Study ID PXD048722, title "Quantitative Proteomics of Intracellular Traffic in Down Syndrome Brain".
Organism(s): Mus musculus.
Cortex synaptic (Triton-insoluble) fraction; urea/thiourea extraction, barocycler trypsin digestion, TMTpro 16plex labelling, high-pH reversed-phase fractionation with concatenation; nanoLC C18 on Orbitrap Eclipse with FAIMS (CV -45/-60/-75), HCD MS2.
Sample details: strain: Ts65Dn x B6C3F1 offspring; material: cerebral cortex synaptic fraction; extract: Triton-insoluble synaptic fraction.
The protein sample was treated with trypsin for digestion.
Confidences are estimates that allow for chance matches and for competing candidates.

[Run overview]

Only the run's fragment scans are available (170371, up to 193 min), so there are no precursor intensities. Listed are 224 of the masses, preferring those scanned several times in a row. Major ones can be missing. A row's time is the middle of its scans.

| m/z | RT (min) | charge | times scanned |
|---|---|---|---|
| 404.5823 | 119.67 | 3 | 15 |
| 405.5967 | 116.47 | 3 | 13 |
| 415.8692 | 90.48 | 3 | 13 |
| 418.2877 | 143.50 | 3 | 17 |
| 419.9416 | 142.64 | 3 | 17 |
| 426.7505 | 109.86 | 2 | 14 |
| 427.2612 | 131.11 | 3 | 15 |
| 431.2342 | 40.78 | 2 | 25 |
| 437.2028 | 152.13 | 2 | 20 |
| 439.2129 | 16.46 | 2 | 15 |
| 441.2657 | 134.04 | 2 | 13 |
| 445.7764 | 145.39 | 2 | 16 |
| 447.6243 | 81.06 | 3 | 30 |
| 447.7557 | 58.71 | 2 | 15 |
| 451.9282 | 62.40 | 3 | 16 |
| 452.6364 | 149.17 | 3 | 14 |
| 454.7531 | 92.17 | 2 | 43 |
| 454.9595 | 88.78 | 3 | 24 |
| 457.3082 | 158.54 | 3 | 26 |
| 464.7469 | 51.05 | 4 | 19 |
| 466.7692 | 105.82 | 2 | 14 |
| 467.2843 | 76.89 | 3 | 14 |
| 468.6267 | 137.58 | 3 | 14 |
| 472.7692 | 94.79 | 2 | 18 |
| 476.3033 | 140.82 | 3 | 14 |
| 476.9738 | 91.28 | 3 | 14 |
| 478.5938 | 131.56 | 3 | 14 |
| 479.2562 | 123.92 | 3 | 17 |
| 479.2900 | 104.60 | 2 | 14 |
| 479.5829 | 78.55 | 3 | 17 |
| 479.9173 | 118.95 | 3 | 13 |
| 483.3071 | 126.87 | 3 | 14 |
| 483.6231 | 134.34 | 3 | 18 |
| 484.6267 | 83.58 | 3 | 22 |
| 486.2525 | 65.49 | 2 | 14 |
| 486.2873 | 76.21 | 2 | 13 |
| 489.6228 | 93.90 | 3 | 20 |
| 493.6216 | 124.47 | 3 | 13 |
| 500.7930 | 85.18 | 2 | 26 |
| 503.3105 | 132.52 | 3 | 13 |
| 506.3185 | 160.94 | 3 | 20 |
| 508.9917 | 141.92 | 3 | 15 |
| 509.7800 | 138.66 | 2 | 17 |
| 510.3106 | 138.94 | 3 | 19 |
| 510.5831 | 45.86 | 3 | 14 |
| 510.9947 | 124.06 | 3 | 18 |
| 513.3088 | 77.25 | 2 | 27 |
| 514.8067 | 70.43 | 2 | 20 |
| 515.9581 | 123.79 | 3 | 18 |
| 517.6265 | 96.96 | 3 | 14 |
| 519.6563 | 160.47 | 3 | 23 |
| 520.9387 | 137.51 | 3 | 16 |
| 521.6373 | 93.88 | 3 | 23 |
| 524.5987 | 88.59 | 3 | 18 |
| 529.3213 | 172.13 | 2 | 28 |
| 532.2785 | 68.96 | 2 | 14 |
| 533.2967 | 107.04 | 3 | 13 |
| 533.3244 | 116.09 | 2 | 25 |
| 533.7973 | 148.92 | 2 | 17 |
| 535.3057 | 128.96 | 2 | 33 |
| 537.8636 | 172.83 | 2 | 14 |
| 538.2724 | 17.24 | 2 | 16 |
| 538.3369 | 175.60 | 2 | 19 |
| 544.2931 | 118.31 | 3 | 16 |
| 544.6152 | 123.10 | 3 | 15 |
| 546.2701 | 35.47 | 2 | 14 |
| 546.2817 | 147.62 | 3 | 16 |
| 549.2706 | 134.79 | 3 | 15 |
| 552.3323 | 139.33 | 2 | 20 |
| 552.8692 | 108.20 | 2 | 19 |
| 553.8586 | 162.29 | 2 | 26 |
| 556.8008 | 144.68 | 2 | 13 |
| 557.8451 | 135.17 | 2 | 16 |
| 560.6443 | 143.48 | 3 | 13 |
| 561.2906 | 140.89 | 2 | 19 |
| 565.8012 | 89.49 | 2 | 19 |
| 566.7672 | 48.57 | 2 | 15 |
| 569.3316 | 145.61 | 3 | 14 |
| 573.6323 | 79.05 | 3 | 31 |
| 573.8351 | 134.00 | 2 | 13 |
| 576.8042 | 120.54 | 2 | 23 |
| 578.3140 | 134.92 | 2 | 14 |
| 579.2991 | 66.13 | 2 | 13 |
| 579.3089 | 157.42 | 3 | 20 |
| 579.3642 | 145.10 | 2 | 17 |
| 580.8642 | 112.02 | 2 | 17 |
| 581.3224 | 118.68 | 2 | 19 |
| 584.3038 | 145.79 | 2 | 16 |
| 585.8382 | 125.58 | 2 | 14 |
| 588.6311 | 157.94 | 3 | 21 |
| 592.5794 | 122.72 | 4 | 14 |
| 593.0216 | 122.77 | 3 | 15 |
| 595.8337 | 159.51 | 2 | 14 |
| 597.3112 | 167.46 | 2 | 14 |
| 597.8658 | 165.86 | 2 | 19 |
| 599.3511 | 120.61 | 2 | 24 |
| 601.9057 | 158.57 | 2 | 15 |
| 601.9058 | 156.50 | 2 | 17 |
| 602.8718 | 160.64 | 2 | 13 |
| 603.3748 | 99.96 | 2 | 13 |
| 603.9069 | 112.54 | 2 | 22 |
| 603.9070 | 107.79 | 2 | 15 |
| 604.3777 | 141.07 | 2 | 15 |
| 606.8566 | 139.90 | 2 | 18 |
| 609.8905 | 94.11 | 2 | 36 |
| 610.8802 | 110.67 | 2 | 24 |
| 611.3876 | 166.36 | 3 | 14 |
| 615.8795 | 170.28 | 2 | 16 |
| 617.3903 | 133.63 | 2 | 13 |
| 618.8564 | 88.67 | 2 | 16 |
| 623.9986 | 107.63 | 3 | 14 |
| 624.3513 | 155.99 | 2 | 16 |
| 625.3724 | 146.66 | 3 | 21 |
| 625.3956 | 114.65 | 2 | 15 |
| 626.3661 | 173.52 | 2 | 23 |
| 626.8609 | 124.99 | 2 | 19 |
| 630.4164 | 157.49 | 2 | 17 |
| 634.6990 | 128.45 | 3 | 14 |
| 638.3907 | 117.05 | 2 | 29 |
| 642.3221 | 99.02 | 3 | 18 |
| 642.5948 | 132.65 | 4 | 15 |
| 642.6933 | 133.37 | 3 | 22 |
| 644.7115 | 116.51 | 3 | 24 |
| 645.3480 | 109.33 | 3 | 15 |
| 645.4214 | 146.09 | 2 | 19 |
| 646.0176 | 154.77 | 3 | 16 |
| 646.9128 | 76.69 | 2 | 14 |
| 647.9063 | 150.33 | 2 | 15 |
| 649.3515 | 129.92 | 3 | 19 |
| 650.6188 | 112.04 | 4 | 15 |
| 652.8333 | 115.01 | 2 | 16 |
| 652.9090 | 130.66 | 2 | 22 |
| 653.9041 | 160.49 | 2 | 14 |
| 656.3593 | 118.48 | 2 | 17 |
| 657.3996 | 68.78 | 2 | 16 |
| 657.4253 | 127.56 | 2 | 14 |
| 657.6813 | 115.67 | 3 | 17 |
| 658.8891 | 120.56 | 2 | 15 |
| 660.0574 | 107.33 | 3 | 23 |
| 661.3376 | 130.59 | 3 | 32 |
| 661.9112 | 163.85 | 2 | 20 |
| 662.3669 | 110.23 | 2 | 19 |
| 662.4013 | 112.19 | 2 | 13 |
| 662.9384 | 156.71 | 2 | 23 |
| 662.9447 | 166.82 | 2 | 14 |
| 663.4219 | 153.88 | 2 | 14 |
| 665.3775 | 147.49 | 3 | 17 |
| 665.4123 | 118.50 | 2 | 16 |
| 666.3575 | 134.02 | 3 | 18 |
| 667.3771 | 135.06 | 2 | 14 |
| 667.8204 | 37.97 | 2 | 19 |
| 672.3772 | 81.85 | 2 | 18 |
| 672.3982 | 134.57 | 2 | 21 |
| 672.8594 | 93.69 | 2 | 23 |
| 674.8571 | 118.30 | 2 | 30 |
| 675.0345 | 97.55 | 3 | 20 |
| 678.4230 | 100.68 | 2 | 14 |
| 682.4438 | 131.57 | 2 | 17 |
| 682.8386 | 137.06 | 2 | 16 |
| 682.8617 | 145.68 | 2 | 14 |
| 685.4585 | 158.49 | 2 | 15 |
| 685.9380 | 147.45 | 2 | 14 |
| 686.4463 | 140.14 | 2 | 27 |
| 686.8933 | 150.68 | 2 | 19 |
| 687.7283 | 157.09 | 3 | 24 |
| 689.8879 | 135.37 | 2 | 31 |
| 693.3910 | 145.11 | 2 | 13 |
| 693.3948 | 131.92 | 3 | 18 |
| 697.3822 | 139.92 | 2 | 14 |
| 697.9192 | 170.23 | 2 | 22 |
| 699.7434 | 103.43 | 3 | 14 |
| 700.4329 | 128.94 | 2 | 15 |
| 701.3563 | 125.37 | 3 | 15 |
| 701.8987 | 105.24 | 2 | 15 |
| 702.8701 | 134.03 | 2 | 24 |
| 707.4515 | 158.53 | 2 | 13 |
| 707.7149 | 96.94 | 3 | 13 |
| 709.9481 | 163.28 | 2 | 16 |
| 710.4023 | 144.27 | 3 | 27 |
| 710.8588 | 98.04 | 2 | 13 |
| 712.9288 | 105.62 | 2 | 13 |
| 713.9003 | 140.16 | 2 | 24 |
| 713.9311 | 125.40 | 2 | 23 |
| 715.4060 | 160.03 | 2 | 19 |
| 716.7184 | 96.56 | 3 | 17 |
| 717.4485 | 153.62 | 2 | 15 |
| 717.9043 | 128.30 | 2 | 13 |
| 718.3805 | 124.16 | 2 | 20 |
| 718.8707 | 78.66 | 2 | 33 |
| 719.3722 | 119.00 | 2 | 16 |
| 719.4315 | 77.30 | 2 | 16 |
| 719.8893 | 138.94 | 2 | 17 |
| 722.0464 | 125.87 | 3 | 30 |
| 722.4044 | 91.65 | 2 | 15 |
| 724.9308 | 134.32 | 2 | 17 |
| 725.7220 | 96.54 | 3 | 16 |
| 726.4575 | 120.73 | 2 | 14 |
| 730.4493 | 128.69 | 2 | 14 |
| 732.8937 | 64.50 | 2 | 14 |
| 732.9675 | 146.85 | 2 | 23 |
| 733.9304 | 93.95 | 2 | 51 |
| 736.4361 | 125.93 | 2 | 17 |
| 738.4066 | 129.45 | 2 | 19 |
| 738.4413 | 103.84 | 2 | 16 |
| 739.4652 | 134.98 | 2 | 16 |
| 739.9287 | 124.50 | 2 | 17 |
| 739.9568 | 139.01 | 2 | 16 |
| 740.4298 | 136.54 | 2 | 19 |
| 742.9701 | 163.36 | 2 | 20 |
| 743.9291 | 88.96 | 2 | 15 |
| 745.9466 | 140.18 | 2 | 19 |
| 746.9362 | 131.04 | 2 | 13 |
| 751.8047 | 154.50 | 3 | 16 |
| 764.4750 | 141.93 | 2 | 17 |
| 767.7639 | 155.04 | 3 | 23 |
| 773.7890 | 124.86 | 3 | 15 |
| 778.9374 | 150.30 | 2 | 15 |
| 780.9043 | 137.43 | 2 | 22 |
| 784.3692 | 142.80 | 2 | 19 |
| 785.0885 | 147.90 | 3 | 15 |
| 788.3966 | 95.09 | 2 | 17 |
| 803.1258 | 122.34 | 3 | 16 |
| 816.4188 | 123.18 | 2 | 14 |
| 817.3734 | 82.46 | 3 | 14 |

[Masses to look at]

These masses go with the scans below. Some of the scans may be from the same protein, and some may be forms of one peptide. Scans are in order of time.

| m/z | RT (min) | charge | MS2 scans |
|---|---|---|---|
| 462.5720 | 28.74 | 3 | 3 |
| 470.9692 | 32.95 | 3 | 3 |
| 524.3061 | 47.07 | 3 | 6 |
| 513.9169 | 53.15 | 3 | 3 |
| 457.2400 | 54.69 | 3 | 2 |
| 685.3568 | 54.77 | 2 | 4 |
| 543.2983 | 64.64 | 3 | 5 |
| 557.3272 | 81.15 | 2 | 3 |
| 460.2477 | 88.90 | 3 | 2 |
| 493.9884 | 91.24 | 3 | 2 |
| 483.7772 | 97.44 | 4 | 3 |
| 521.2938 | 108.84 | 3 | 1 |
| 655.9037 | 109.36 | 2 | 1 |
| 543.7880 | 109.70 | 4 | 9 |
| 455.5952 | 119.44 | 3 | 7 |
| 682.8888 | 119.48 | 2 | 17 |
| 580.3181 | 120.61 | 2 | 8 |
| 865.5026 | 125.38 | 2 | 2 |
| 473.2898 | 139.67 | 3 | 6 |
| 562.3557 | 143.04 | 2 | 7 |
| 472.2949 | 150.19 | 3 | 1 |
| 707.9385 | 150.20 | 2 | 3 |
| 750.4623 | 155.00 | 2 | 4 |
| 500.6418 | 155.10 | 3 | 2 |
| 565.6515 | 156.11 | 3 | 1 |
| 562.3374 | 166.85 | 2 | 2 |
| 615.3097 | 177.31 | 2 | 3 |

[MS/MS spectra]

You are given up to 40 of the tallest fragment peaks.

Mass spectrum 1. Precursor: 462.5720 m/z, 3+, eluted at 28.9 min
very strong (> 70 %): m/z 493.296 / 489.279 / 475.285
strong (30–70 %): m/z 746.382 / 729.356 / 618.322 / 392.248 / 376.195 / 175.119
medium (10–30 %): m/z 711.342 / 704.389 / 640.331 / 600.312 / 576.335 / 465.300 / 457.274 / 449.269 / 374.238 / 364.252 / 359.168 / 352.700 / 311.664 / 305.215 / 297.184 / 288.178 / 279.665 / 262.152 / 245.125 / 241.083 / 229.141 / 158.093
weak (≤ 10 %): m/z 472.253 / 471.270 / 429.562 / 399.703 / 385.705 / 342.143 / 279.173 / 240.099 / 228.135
Assigned peaks: 158.093 y1-NH3+, 175.119 y1+, 228.135 int LN, 245.125 y2-NH3+, 262.152 y2+, 305.215 tag ion, 359.168 y3-NH3+, 364.252 a1+, 376.195 y3+, 392.248 b1+, 465.300 a2+, 471.270 y4-H2O+, 472.253 y4-NH3+, 475.285 b2-H2O+, 489.279 y4+, 493.296 b2+, 576.335 b3-CH4SO+, 600.312 y5-H2O+, 618.322 y5+, 640.331 b3+, 704.389 b4-CH4SO+, 729.356 y6-NH3+, 746.382 y6+
Leading candidate: (tmtpro)-STM(ox)QELNSR (almost certain)

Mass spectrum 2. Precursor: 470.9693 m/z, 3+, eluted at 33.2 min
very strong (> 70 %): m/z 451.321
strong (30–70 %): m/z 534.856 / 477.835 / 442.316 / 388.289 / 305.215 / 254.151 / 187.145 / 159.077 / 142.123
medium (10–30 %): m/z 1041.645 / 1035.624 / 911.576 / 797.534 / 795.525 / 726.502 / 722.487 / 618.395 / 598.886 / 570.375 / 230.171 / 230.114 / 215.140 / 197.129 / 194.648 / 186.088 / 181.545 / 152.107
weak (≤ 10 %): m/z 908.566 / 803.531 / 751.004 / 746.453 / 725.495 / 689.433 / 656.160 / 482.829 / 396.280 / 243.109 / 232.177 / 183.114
Assigned peaks: 159.077 int TG, 186.088 int AN, 187.145 a2+, 197.129 b2-H2O+, 215.140 b2+, 230.114 int TGA, 243.109 int GAN, 254.151 b3-H2O+, 305.215 tag ion, 442.316 y2++, 451.321 y1+, 477.835 y3++, 534.856 y4++, 570.375 y5++, 598.886 y6++, 618.395 int NAK(tmtpro), 689.433 int ANAK(tmtpro)
Leading candidate: ITGANAK(tmtpro)K(tmtpro) (almost certain)

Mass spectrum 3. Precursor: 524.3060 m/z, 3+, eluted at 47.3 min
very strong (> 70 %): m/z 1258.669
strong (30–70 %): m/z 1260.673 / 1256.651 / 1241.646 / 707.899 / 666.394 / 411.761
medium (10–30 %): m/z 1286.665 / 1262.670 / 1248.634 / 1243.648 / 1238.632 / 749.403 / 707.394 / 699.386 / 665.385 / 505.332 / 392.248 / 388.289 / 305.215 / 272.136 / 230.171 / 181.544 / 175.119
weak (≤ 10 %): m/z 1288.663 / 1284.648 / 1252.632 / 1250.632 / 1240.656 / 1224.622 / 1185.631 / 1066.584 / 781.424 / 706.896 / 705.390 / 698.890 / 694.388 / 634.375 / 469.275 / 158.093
Assigned peaks: 158.093 y1-NH3+, 175.119 y1+, 272.136 y2-NH3+, 305.215 tag ion, 392.248 b1+, 411.761 y4++, 469.275 y5++, 505.332 b2+, 634.375 b3+, 749.403 b4+, 1066.584 y6+
Leading candidate: (tmtpro)-SLEDTK(tmtpro)NR (almost certain)

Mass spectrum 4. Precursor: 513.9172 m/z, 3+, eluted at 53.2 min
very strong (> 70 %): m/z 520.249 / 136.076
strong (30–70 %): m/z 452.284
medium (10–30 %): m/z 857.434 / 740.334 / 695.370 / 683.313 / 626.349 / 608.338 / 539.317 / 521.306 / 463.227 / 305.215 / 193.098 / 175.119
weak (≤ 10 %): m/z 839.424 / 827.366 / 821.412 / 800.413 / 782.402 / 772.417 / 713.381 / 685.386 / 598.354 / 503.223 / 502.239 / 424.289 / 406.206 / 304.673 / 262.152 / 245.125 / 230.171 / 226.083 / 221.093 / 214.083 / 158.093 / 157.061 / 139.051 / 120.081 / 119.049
Assigned peaks: 120.081 immonium F, 136.076 immonium Y, 158.093 y1-NH3+, 175.119 y1+, 193.098 int GY-CO, 221.093 int GY, 245.125 y2-NH3+, 262.152 y2+, 305.215 tag ion, 406.206 y4+, 424.289 a1+, 452.284 b1+, 463.227 y5+, 502.239 y6-H2O+, 503.223 y6-NH3+, 520.249 y6+, 521.306 b2-H2O+, 539.317 b2+, 598.354 a3+, 608.338 b3-H2O+, 626.349 b3+, 683.313 y7+, 685.386 a4+, 695.370 b4-H2O+, 713.381 b4+, 740.334 y8+, 772.417 a5+, 782.402 b5-H2O+, 800.413 b5+, 827.366 y9+, 839.424 b6-H2O+, 857.434 b6+
Leading candidate: (tmtpro)-FSSSSGYGGGSSR (almost certain)

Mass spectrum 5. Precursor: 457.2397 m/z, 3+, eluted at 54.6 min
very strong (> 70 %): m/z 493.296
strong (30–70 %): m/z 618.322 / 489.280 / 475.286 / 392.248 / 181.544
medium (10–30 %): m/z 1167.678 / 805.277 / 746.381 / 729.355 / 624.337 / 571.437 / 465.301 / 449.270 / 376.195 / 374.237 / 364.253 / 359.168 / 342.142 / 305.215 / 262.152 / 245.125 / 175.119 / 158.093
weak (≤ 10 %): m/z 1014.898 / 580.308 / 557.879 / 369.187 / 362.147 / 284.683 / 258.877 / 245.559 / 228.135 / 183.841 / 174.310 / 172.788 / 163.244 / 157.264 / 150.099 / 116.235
Relative to scan 1, the neutral mass is about 16.00 Da lighter. The peaks in common include that scan's b1+, b2+, y1+, y2+, y3+, y4+, y5+ and y6+. Moved by the same mass: that scan's b3+ to 624.337.
Assigned peaks: 158.093 y1-NH3+, 175.119 y1+, 228.135 int LN, 245.125 y2-NH3+, 262.152 y2+, 305.215 tag ion, 359.168 y3-NH3+, 364.253 a1+, 376.195 y3+, 392.248 b1+, 465.301 a2+, 475.286 b2-H2O+, 489.280 y4+, 493.296 b2+, 618.322 y5+, 624.337 b3+, 729.355 y6-NH3+, 746.381 y6+
Leading candidate: (tmtpro)-STMQELNSR (almost certain)

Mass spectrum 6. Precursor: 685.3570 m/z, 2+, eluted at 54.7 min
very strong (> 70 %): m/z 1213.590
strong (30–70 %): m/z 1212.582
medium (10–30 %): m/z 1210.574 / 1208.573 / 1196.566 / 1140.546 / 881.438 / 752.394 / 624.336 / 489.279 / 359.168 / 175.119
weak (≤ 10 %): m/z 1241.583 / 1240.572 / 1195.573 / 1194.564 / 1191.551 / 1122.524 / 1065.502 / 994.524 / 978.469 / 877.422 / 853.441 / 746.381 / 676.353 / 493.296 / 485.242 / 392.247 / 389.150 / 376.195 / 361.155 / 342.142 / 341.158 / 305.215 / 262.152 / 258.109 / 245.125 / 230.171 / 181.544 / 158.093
Same neutral mass as scan 5, in a different charge state and at about the same time. The peaks in common include scan 5's b1+, b2+, b3+, y1+, y2+, y3+, y4+ and y6+.
Assigned peaks: 158.093 y1-NH3+, 175.119 y1+, 245.125 y2-NH3+, 262.152 y2+, 305.215 tag ion, 359.168 y3-NH3+, 361.155 int TMQ, 376.195 y3+, 389.150 int MQE, 392.247 b1+, 489.279 y4+, 493.296 b2+, 624.336 b3+, 676.353 precursor-H2O++, 746.381 y6+, 752.394 b4+, 853.441 a5+, 877.422 y7+, 881.438 b5+, 978.469 y8+, 994.524 b6+
Leading candidate: (tmtpro)-STMQELNSR (almost certain)

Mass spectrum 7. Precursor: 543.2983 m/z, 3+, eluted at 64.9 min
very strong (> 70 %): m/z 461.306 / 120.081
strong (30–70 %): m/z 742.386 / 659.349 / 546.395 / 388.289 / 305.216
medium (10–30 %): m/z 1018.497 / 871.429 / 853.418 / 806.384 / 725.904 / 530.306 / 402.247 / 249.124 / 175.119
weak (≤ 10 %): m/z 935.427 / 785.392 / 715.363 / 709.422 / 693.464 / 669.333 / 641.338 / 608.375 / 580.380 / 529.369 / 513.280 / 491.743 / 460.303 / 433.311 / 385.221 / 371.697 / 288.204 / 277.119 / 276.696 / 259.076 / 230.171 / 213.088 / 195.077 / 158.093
Assigned peaks: 120.081 immonium F, 158.093 y1-NH3+, 175.119 y1+, 249.124 int FE-CO, 277.119 int FE, 288.204 y2+, 305.216 tag ion, 385.221 y3-NH3+, 402.247 y3+, 513.280 y4-NH3+, 529.369 b2-NH3+, 530.306 y4+, 546.395 b2+, 580.380 int K(tmtpro)F, 641.338 y5-H2O+, 659.349 y5+, 693.464 b3+, 709.422 int K(tmtpro)FE, 742.386 y6-CH4SO+, 806.384 y6+, 871.429 y7-CH4SO+, 935.427 y7+, 1018.497 y8-CH4SO+
Leading candidate: IK(tmtpro)FEM(ox)EQNLR (almost certain)

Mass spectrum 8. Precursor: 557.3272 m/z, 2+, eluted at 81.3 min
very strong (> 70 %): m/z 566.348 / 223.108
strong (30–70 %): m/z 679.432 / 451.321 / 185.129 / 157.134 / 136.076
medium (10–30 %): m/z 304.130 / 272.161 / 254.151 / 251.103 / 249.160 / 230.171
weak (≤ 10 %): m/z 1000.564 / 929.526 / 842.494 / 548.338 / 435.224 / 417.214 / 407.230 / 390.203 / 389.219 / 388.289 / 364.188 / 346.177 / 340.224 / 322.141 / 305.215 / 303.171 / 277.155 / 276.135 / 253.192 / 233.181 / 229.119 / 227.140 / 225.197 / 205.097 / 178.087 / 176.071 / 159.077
Assigned peaks: 136.076 immonium Y, 157.134 a2+, 159.077 int AS, 185.129 b2+, 223.108 int SY-CO, 229.119 int LD, 249.160 int YL-CO, 251.103 int SY, 254.151 b3-H2O+, 272.161 b3+, 277.155 int YL, 304.130 int ASY-H2O, 305.215 tag ion, 322.141 int ASY, 346.177 int SYL-H2O, 364.188 int SYL, 407.230 a4+, 417.214 b4-H2O+, 435.224 b4+, 451.321 y1+, 548.338 y2-H2O+, 566.348 y2+, 679.432 y3+, 842.494 y4+, 929.526 y5+, 1000.564 y6+
Leading candidate: LASYLDK(tmtpro) (almost certain)

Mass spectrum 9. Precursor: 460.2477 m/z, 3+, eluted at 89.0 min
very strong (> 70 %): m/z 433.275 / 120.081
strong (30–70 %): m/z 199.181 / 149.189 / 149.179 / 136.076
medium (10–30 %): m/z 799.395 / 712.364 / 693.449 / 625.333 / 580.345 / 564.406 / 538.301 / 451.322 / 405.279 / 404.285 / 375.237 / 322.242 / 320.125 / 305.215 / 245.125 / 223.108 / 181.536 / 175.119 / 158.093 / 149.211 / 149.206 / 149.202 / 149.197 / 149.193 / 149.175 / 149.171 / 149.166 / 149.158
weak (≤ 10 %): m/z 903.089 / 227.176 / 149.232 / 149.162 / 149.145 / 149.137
Assigned peaks: 120.081 immonium F, 136.076 immonium Y, 158.093 y1-NH3+, 175.119 y1+, 245.125 y2-NH3+, 305.215 tag ion, 375.237 y3+, 405.279 a1+, 433.275 b1+, 538.301 y4+, 580.345 b2+, 625.333 y5+, 712.364 y6+, 799.395 y7+
Leading candidate: (tmtpro)-QFSSSYLSR (almost certain)

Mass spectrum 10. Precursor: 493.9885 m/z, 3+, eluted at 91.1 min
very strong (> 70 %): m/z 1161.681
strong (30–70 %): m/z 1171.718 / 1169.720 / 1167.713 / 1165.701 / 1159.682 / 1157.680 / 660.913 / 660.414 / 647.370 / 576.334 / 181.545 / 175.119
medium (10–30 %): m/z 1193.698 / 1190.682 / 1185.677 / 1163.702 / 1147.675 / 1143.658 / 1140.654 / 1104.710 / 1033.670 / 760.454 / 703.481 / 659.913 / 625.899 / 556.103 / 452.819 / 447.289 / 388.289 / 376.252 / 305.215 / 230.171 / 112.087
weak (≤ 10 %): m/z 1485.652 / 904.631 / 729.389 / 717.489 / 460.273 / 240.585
Assigned peaks: 112.087 immonium R-NH3, 175.119 y1+, 305.215 tag ion, 376.252 b1+, 447.289 b2+, 452.819 y5++, 576.334 b3+, 647.370 b4+, 703.481 y3-NH3+, 760.454 b5+, 904.631 y5+, 1033.670 y6+, 1104.710 y7+
Leading candidate: (tmtpro)-AAEAILK(tmtpro)R (about even); or (tmtpro)-AAEALLK(tmtpro)R (about even)

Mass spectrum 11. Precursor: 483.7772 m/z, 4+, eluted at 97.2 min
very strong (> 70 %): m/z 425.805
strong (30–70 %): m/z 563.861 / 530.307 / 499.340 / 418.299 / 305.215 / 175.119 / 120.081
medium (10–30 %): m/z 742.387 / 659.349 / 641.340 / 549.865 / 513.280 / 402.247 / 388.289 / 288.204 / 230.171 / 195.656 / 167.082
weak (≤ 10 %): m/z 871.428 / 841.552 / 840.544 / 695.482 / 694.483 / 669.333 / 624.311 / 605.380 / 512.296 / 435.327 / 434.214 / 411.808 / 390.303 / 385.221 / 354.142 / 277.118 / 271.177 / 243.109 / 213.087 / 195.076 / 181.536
Compared with scan 7, this peptide measures about 304.21 Da heavier. Shared peaks include that scan's y1+, y2+, y3+, y4+ and y5+.
Assigned peaks: 120.081 immonium F, 175.119 y1+, 243.109 int QN, 271.177 y2-NH3+, 277.118 int FE, 288.204 y2+, 305.215 tag ion, 385.221 y3-NH3+, 390.303 a1+, 402.247 y3+, 418.299 b1+, 425.805 b2++, 499.340 b3++, 512.296 y4-H2O+, 513.280 y4-NH3+, 530.307 y4+, 563.861 b4++, 641.340 y5-H2O+, 659.349 y5+, 742.387 y6-CH4SO+, 871.428 y7-CH4SO+
Leading candidate: (tmtpro)-IK(tmtpro)FEM(ox)EQNLR (almost certain)

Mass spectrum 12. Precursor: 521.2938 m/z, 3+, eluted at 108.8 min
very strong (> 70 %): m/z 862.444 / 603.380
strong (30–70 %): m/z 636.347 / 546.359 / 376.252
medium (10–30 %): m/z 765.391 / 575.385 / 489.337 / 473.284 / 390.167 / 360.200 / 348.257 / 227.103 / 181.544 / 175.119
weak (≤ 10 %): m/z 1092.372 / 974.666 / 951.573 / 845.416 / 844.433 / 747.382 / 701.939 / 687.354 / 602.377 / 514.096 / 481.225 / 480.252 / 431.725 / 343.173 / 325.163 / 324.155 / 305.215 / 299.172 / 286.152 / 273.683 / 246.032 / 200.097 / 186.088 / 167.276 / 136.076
Assigned peaks: 136.076 immonium Y, 175.119 y1+, 186.088 int GQ, 227.103 int PE, 286.152 y2-NH3+, 299.172 int LGQ, 305.215 tag ion, 324.155 int PPE, 343.173 y3-NH3+, 348.257 a1+, 360.200 y3+, 376.252 b1+, 390.167 int PEY, 431.725 y7++, 473.284 y4+, 480.252 y8++, 489.337 b2+, 546.359 b3+, 575.385 a4+, 603.380 b4+, 636.347 y5+, 747.382 y6-H2O+, 765.391 y6+, 844.433 y7-H2O+, 845.416 y7-NH3+, 862.444 y7+
Leading candidate: (tmtpro)-ALGGPPEYLGQR (almost certain)

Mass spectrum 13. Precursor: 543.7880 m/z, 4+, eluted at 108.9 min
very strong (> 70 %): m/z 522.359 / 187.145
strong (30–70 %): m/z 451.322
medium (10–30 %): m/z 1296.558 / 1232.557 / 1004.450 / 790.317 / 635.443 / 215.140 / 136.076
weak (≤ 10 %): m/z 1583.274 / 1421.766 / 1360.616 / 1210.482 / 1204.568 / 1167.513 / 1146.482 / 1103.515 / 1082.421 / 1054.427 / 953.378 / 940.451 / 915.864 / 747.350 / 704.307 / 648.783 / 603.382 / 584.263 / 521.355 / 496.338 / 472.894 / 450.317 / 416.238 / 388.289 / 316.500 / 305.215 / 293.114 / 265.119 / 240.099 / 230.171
Assigned peaks: 136.076 immonium Y, 187.145 a2+, 215.140 b2+, 265.119 int EY-CO, 293.114 int EY, 305.215 tag ion, 451.322 y1+, 522.359 y2+, 584.263 b9++, 635.443 y3+, 648.783 b10++, 747.350 b6+, 940.451 b8-CH4SO+, 1004.450 b8+, 1103.515 b9-CH4SO+, 1167.513 b9+, 1232.557 b10-CH4SO+, 1296.558 b10+, 1360.616 b11-CH4SO+
Leading candidate: TLNDM(ox)RQEYEQLIAK(tmtpro) (almost certain)

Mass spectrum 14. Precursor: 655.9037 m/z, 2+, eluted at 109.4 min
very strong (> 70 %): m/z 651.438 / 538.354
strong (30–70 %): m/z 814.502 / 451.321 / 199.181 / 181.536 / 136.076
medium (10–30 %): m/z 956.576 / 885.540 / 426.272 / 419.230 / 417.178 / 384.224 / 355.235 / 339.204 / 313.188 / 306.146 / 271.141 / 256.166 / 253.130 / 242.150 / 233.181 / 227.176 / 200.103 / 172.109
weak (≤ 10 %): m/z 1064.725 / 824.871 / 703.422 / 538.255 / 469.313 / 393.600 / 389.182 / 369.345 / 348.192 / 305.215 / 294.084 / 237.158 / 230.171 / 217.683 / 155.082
Assigned peaks: 136.076 immonium Y, 172.109 int QA-CO, 199.181 a2+, 200.103 int QA, 227.176 b2+, 242.150 int LQ, 271.141 int QAA, 305.215 tag ion, 306.146 int AAY, 313.188 int LQA, 348.192 int AYL, 355.235 b3+, 384.224 int LQAA, 419.230 int AAYL, 426.272 b4+, 451.321 y1+, 538.354 y2+, 651.438 y3+, 814.502 y4+, 885.540 y5+, 956.576 y6+
Leading candidate: LLQAAYLSK(tmtpro) (almost certain)

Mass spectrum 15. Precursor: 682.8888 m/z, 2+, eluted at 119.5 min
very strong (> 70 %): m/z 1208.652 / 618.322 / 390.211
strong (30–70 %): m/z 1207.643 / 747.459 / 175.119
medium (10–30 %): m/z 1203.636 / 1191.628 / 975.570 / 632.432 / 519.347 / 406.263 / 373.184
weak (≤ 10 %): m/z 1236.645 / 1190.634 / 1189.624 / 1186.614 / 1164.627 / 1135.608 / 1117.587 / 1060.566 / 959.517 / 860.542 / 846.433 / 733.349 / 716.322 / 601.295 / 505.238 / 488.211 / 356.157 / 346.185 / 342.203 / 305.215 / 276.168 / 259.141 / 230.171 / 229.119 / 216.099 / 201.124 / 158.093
Assigned peaks: 158.093 y1-NH3+, 175.119 y1+, 201.124 int LD-CO, 216.099 int NT, 229.119 int LD, 259.141 y2-NH3+, 276.168 y2+, 305.215 tag ion, 342.203 int LLD, 373.184 y3-NH3+, 390.211 y3+, 406.263 b1+, 488.211 y4-NH3+, 505.238 y4+, 519.347 b2+, 601.295 y5-NH3+, 618.322 y5+, 632.432 b3+, 716.322 y6-NH3+, 733.349 y6+, 747.459 b4+, 846.433 y7+, 860.542 b5+, 959.517 y8+, 975.570 b6+
Leading candidate: (tmtpro)-TLLDIDNTR (almost certain)

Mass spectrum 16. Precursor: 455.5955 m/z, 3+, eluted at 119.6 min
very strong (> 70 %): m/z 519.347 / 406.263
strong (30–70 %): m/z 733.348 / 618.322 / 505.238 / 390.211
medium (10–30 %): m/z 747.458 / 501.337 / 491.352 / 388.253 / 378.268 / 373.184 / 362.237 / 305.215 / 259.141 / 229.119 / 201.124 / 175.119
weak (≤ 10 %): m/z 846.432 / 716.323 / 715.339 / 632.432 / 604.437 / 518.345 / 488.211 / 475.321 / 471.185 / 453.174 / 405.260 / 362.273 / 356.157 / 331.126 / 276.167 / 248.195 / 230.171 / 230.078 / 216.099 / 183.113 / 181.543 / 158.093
Same neutral mass as scan 15, at another charge and at about the same time. The peaks in common include scan 15's b4+, y1+, y2+, y3+, y4+, y5+, y6+ and y7+.
Assigned peaks: 158.093 y1-NH3+, 175.119 y1+, 201.124 int LD-CO, 216.099 int NT, 229.119 int LD, 230.078 int DN, 259.141 y2-NH3+, 276.167 y2+, 305.215 tag ion, 331.126 int DNT, 373.184 y3-NH3+, 378.268 a1+, 390.211 y3+, 406.263 b1+, 488.211 y4-NH3+, 491.352 a2+, 501.337 b2-H2O+, 505.238 y4+, 519.347 b2+, 604.437 a3+, 618.322 y5+, 632.432 b3+, 715.339 y6-H2O+, 716.323 y6-NH3+, 733.348 y6+, 747.458 b4+, 846.432 y7+
Leading candidate: (tmtpro)-TLLDIDNTR (almost certain)

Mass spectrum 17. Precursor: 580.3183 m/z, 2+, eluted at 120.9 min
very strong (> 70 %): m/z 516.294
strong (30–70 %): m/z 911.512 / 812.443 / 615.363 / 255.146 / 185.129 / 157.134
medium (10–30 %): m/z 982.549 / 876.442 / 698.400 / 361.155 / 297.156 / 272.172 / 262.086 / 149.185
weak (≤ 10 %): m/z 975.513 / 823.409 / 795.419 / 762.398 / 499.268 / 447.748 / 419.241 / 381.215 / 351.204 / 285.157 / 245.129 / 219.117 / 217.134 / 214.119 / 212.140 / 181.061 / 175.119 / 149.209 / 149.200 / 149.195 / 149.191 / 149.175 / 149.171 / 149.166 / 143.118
Assigned peaks: no ion series assigned
Leading candidate: unknown

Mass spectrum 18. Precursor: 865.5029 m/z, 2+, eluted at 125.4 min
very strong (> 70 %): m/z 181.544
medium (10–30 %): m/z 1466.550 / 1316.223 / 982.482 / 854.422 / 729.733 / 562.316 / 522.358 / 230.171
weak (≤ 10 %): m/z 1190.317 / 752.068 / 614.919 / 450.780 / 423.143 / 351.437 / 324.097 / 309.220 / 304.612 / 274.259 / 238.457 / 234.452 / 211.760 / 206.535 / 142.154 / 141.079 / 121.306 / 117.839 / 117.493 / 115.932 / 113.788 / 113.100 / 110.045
Compared with scan 13, this peptide measures about 442.13 Da lighter. Recurring here: that scan's y2+. Moved by the same mass: that scan's b8+ to 562.316 (b2+ here), b10+ to 854.422 (b4+ here).
Assigned peaks: 522.358 y2+, 562.316 b2+, 854.422 b4+, 982.482 b5+
Leading candidate: (tmtpro)-QEYEQLIAK(tmtpro) (almost certain)

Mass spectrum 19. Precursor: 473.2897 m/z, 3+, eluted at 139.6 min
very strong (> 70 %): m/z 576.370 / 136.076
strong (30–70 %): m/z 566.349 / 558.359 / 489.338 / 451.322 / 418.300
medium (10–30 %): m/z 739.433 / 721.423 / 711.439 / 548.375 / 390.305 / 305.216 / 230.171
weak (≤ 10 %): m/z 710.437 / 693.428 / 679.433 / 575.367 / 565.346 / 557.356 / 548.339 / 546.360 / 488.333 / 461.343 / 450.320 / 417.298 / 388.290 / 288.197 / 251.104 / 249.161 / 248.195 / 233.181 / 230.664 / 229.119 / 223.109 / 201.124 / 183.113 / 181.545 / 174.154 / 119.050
Relative to scan 8, this peptide measures about 304.21 Da heavier. Recurring here: that scan's y1+, y2+ and y3+. Moved by the same mass: scan 8's b2+ to 489.338, b3+ to 576.370, b4+ to 739.433.
Assigned peaks: 136.076 immonium Y, 201.124 int LD-CO, 223.109 int SY-CO, 229.119 int LD, 251.104 int SY, 305.216 tag ion, 390.305 a1+, 418.300 b1+, 451.322 y1+, 461.343 a2+, 489.338 b2+, 548.339 y2-H2O+, 548.375 a3+, 558.359 b3-H2O+, 566.349 y2+, 576.370 b3+, 679.433 y3+, 711.439 a4+, 721.423 b4-H2O+, 739.433 b4+
Leading candidate: (tmtpro)-LASYLDK(tmtpro) (almost certain)

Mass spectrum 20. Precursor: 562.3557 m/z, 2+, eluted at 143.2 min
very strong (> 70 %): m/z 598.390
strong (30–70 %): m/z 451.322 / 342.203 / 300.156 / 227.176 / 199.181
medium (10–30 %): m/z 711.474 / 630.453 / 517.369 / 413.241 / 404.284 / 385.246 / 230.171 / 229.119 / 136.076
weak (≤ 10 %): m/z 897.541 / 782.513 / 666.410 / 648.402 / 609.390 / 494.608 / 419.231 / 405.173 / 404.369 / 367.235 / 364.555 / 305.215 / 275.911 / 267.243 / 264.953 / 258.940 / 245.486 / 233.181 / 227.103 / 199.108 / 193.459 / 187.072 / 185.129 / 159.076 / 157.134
Assigned peaks: 157.134 int AI-CO, 159.076 int DA-CO, 185.129 int AI, 187.072 int DA, 199.181 a2+, 227.176 b2+, 229.119 int LD, 300.156 int LDA, 305.215 tag ion, 342.203 b3+, 385.246 a4+, 413.241 b4+, 451.322 y1+, 598.390 y2+, 711.474 y3+, 782.513 y4+, 897.541 y5+
Leading candidate: ILDAIFK(tmtpro) (almost certain)

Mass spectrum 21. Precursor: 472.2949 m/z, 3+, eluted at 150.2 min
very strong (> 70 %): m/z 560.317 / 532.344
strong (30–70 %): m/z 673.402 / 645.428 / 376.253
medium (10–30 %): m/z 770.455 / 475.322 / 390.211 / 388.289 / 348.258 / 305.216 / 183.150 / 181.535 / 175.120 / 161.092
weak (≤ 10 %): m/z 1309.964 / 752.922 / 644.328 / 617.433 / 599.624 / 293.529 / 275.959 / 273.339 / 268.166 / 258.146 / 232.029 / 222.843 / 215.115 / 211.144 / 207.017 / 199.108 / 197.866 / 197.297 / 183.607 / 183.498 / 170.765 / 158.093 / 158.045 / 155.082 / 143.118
Assigned peaks: 158.093 y1-NH3+, 175.120 y1+, 183.150 int LP-CO, 211.144 int LP, 215.115 y2-NH3+, 258.146 int GLS, 268.166 int GLP, 305.216 tag ion, 348.258 a1+, 376.253 b1+, 390.211 y4+, 475.322 b2+, 532.344 b3+, 560.317 y6+, 617.433 a4+, 645.428 b4+, 673.402 y7+, 770.455 y8+
Leading candidate: (tmtpro)-AVGLPLGLSAGR (almost certain)

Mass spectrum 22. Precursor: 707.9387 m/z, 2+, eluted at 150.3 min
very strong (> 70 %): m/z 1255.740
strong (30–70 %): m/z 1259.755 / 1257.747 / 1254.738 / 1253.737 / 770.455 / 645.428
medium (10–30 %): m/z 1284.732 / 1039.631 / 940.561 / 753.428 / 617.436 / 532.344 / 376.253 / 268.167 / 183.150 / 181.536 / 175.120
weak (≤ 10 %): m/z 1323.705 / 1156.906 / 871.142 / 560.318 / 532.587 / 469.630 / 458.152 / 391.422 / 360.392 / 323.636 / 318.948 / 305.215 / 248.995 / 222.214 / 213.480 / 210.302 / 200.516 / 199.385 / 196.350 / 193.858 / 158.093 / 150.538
Same neutral mass as scan 21, at another charge and at about the same time. Shared peaks include that scan's b1+, b3+, b4+, y1+, y6+ and y8+.
Assigned peaks: 158.093 y1-NH3+, 175.120 y1+, 268.167 int GLP, 305.215 tag ion, 376.253 b1+, 532.344 b3+, 560.318 y6+, 617.436 a4+, 645.428 b4+, 753.428 y8-NH3+, 770.455 y8+, 940.561 y10+, 1039.631 y11+
Leading candidate: (tmtpro)-AVGLPLGLSAGR (almost certain)

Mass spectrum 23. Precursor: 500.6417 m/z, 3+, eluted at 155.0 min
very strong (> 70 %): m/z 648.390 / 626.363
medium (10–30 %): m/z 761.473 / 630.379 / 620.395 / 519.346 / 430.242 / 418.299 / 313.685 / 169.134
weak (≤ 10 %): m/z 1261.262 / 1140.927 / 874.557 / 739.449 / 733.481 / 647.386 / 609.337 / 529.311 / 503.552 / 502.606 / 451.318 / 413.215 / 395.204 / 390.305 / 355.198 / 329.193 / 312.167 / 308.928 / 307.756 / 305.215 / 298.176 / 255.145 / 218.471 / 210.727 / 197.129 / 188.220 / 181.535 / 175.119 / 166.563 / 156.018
Assigned peaks: 169.134 int PV-CO, 175.119 y1+, 197.129 int PV, 255.145 y2-NH3+, 298.176 int PVT, 305.215 tag ion, 312.167 y3-NH3+, 313.685 y6++, 329.193 y3+, 355.198 int PVTG, 390.305 a1+, 413.215 y4-NH3+, 418.299 b1+, 430.242 y4+, 519.346 b2+, 529.311 y5+, 609.337 y6-NH3+, 620.395 a3+, 626.363 y6+, 630.379 b3-H2O+, 648.390 b3+, 733.481 a4+, 739.449 y7+, 761.473 b4+, 874.557 b5+
Leading candidate: (tmtpro)-ITEIIPVTGPR (almost certain)

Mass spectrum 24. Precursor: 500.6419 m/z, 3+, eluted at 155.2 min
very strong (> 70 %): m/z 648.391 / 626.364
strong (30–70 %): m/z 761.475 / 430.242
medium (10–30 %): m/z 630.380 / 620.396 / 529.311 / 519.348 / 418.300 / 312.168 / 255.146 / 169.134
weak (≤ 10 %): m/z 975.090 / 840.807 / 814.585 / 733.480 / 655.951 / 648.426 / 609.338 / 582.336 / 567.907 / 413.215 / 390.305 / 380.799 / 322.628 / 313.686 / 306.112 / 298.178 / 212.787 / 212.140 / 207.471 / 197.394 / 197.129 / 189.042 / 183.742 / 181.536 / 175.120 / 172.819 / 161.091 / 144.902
The same precursor as scan 23 and at about the same time. Shared peaks include that scan's b2+, b3+, b4+, y1+, y4+, y5+, y6+ and y6++.
Assigned peaks: 169.134 int PV-CO, 175.120 y1+, 197.129 int PV, 255.146 y2-NH3+, 298.178 int PVT, 312.168 y3-NH3+, 313.686 y6++, 390.305 a1+, 413.215 y4-NH3+, 418.300 b1+, 430.242 y4+, 519.348 b2+, 529.311 y5+, 609.338 y6-NH3+, 620.396 a3+, 626.364 y6+, 630.380 b3-H2O+, 648.391 b3+, 733.480 a4+, 761.475 b4+
Leading candidate: (tmtpro)-ITEIIPVTGPR (almost certain)

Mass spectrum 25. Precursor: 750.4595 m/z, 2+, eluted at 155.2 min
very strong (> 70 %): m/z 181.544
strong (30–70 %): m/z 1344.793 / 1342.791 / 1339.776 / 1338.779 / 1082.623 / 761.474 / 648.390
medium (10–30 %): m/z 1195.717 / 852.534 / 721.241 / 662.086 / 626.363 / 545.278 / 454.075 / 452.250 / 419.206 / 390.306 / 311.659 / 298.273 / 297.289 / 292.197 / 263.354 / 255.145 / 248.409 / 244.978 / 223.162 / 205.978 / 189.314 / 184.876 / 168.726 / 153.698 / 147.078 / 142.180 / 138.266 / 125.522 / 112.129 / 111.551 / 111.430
Same neutral mass as scan 24, at another charge and at about the same time. Recurring here: scan 24's b3+, b4+ and y6+.
Assigned peaks: 255.145 y2-NH3+, 390.306 a1+, 452.250 int PVTGP, 626.363 y6+, 648.390 b3+, 761.474 b4+, 852.534 y8+, 1082.623 y10+
Leading candidate: (tmtpro)-ITEIIPVTGPR (highly likely)

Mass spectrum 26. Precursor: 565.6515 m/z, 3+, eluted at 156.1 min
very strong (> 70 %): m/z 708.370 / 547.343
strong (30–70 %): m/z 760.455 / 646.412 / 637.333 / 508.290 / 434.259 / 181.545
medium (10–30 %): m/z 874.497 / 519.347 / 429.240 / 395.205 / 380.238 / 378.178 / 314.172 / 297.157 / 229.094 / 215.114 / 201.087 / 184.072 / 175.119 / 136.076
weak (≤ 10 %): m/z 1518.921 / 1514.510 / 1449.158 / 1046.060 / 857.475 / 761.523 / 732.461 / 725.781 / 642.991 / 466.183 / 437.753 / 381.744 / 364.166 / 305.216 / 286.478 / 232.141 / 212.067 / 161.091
Assigned peaks: 136.076 immonium Y, 175.119 y1+, 201.087 int AE, 215.114 y2-NH3+, 229.094 int NN, 232.141 y2+, 305.216 tag ion, 314.172 int LAE, 378.178 y3-NH3+, 395.205 y3+, 434.259 b1+, 508.290 y4+, 519.347 a2+, 547.343 b2+, 637.333 y5+, 646.412 b3+, 708.370 y6+, 732.461 a4+, 760.455 b4+, 857.475 b5-NH3+, 874.497 b5+
Leading candidate: (tmtpro)-ELVNNLAEIYGR (almost certain)

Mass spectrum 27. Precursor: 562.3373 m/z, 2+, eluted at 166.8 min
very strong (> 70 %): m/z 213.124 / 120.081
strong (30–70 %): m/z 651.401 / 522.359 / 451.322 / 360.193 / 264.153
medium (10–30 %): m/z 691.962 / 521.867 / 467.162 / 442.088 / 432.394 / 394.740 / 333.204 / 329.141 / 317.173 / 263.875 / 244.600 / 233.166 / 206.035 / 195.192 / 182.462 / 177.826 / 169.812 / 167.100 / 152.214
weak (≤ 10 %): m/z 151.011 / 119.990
Assigned peaks: 120.081 immonium F, 213.124 b2+, 360.193 b3+, 451.322 y1+, 522.359 y2+, 651.401 y3+
Leading candidate: (ac)-AVFLEAK(tmtpro) (almost certain)

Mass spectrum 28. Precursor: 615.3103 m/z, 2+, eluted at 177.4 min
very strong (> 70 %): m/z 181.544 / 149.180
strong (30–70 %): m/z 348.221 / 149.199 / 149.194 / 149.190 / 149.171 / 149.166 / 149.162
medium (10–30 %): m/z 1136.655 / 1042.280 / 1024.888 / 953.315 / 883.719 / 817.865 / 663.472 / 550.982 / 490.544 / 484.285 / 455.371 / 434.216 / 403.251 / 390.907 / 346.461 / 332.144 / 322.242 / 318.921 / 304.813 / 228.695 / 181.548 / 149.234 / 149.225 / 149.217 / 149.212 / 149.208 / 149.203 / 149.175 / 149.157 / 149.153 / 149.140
Assigned peaks: no ion series assigned
Leading candidate: none found

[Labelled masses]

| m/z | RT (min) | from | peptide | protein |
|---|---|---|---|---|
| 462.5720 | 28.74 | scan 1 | (tmtpro)-STM(ox)QELNSR | KRT9 of Homo sapiens (or a close relative), a contaminant |
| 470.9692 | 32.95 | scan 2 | ITGANAK(tmtpro)K(tmtpro) | Ehd3 (or a close relative) |
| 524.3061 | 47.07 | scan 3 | (tmtpro)-SLEDTK(tmtpro)NR | KRT9 of Homo sapiens (or a close relative), a contaminant |
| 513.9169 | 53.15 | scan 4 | (tmtpro)-FSSSSGYGGGSSR | KRT9 of Homo sapiens (or a close relative), a contaminant |
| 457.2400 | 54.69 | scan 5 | (tmtpro)-STMQELNSR | KRT9 of Homo sapiens (or a close relative), a contaminant |
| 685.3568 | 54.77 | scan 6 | (tmtpro)-STMQELNSR | KRT9 of Homo sapiens (or a close relative), a contaminant |
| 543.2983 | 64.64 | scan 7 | IK(tmtpro)FEM(ox)EQNLR | KRT9 of Homo sapiens (or a close relative), a contaminant |
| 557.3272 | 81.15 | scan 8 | LASYLDK(tmtpro) | KRT9 of Homo sapiens (or a close relative), a contaminant |
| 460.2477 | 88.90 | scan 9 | (tmtpro)-QFSSSYLSR | KRT9 of Homo sapiens (or a close relative), a contaminant |
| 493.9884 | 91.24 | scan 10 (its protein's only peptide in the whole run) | (tmtpro)-AAEAILK(tmtpro)R (I or L uncertain) | Cbx8 (or a close relative) (rests on one peptide) |
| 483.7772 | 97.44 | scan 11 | (tmtpro)-IK(tmtpro)FEM(ox)EQNLR | KRT9 of Homo sapiens (or a close relative), a contaminant |
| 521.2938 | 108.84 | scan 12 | (tmtpro)-ALGGPPEYLGQR | Gpr162 |
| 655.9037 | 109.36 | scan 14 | LLQAAYLSK(tmtpro) | Plxna4 |
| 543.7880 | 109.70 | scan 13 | TLNDM(ox)RQEYEQLIAK(tmtpro) | KRT9 of Homo sapiens (or a close relative), a contaminant |
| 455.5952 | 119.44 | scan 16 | (tmtpro)-TLLDIDNTR | KRT9 of Homo sapiens (or a close relative), a contaminant |
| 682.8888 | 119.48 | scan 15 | (tmtpro)-TLLDIDNTR | KRT9 of Homo sapiens (or a close relative), a contaminant |
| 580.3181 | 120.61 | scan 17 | unlabelled | - |
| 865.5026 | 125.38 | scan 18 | (tmtpro)-QEYEQLIAK(tmtpro) | KRT9 of Homo sapiens (or a close relative), a contaminant |
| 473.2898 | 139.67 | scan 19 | (tmtpro)-LASYLDK(tmtpro) | KRT9 of Homo sapiens (or a close relative), a contaminant |
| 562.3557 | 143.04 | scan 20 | ILDAIFK(tmtpro) | Plxna4 |
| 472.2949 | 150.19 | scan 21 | (tmtpro)-AVGLPLGLSAGR | Gpr162 |
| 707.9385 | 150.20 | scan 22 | (tmtpro)-AVGLPLGLSAGR | Gpr162 |
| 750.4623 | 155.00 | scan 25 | (tmtpro)-ITEIIPVTGPR | Plxna4 |
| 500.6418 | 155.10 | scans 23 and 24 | (tmtpro)-ITEIIPVTGPR | Plxna4 |
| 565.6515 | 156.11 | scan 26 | (tmtpro)-ELVNNLAEIYGR | Ehd3 |
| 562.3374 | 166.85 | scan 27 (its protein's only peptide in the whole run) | (ac)-AVFLEAK(tmtpro) | Prrg3 (rests on one peptide) |
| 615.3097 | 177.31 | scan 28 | unlabelled | - |

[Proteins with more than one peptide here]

- Scans 1, 3, 4, 5, 6, 7, 8, 9, 11, 13, 15, 16, 18 and 19: 9 peptides of Keratin, type I cytoskeletal 9 (KRT9, P35527, Homo sapiens), a common contaminant. These scans cover residues 5-13, 47-59, 155-170, 225-233, 241-250, 322-336 and 397-404 of its 623 residues. 1 of the peptides could also come from a close relative.
- Scans 2 and 26: 2 peptides of EH domain-containing protein 3 (Ehd3, Q9QXY6). These scans cover residues 330-341 and 462-469 of its 535 residues. 1 of the peptides could also come from a close relative.
- Scans 12, 21 and 22: 2 peptides of Probable G-protein coupled receptor 162 (Gpr162, Q3UN16). These scans cover residues 448-459 and 547-558 of its 588 residues.
- Scans 14, 20, 23, 24 and 25: 3 peptides of Plexin-A4 (Plxna4, Q80UG2). These scans cover residues 308-316, 859-869 and 1531-1537 of its 1893 residues.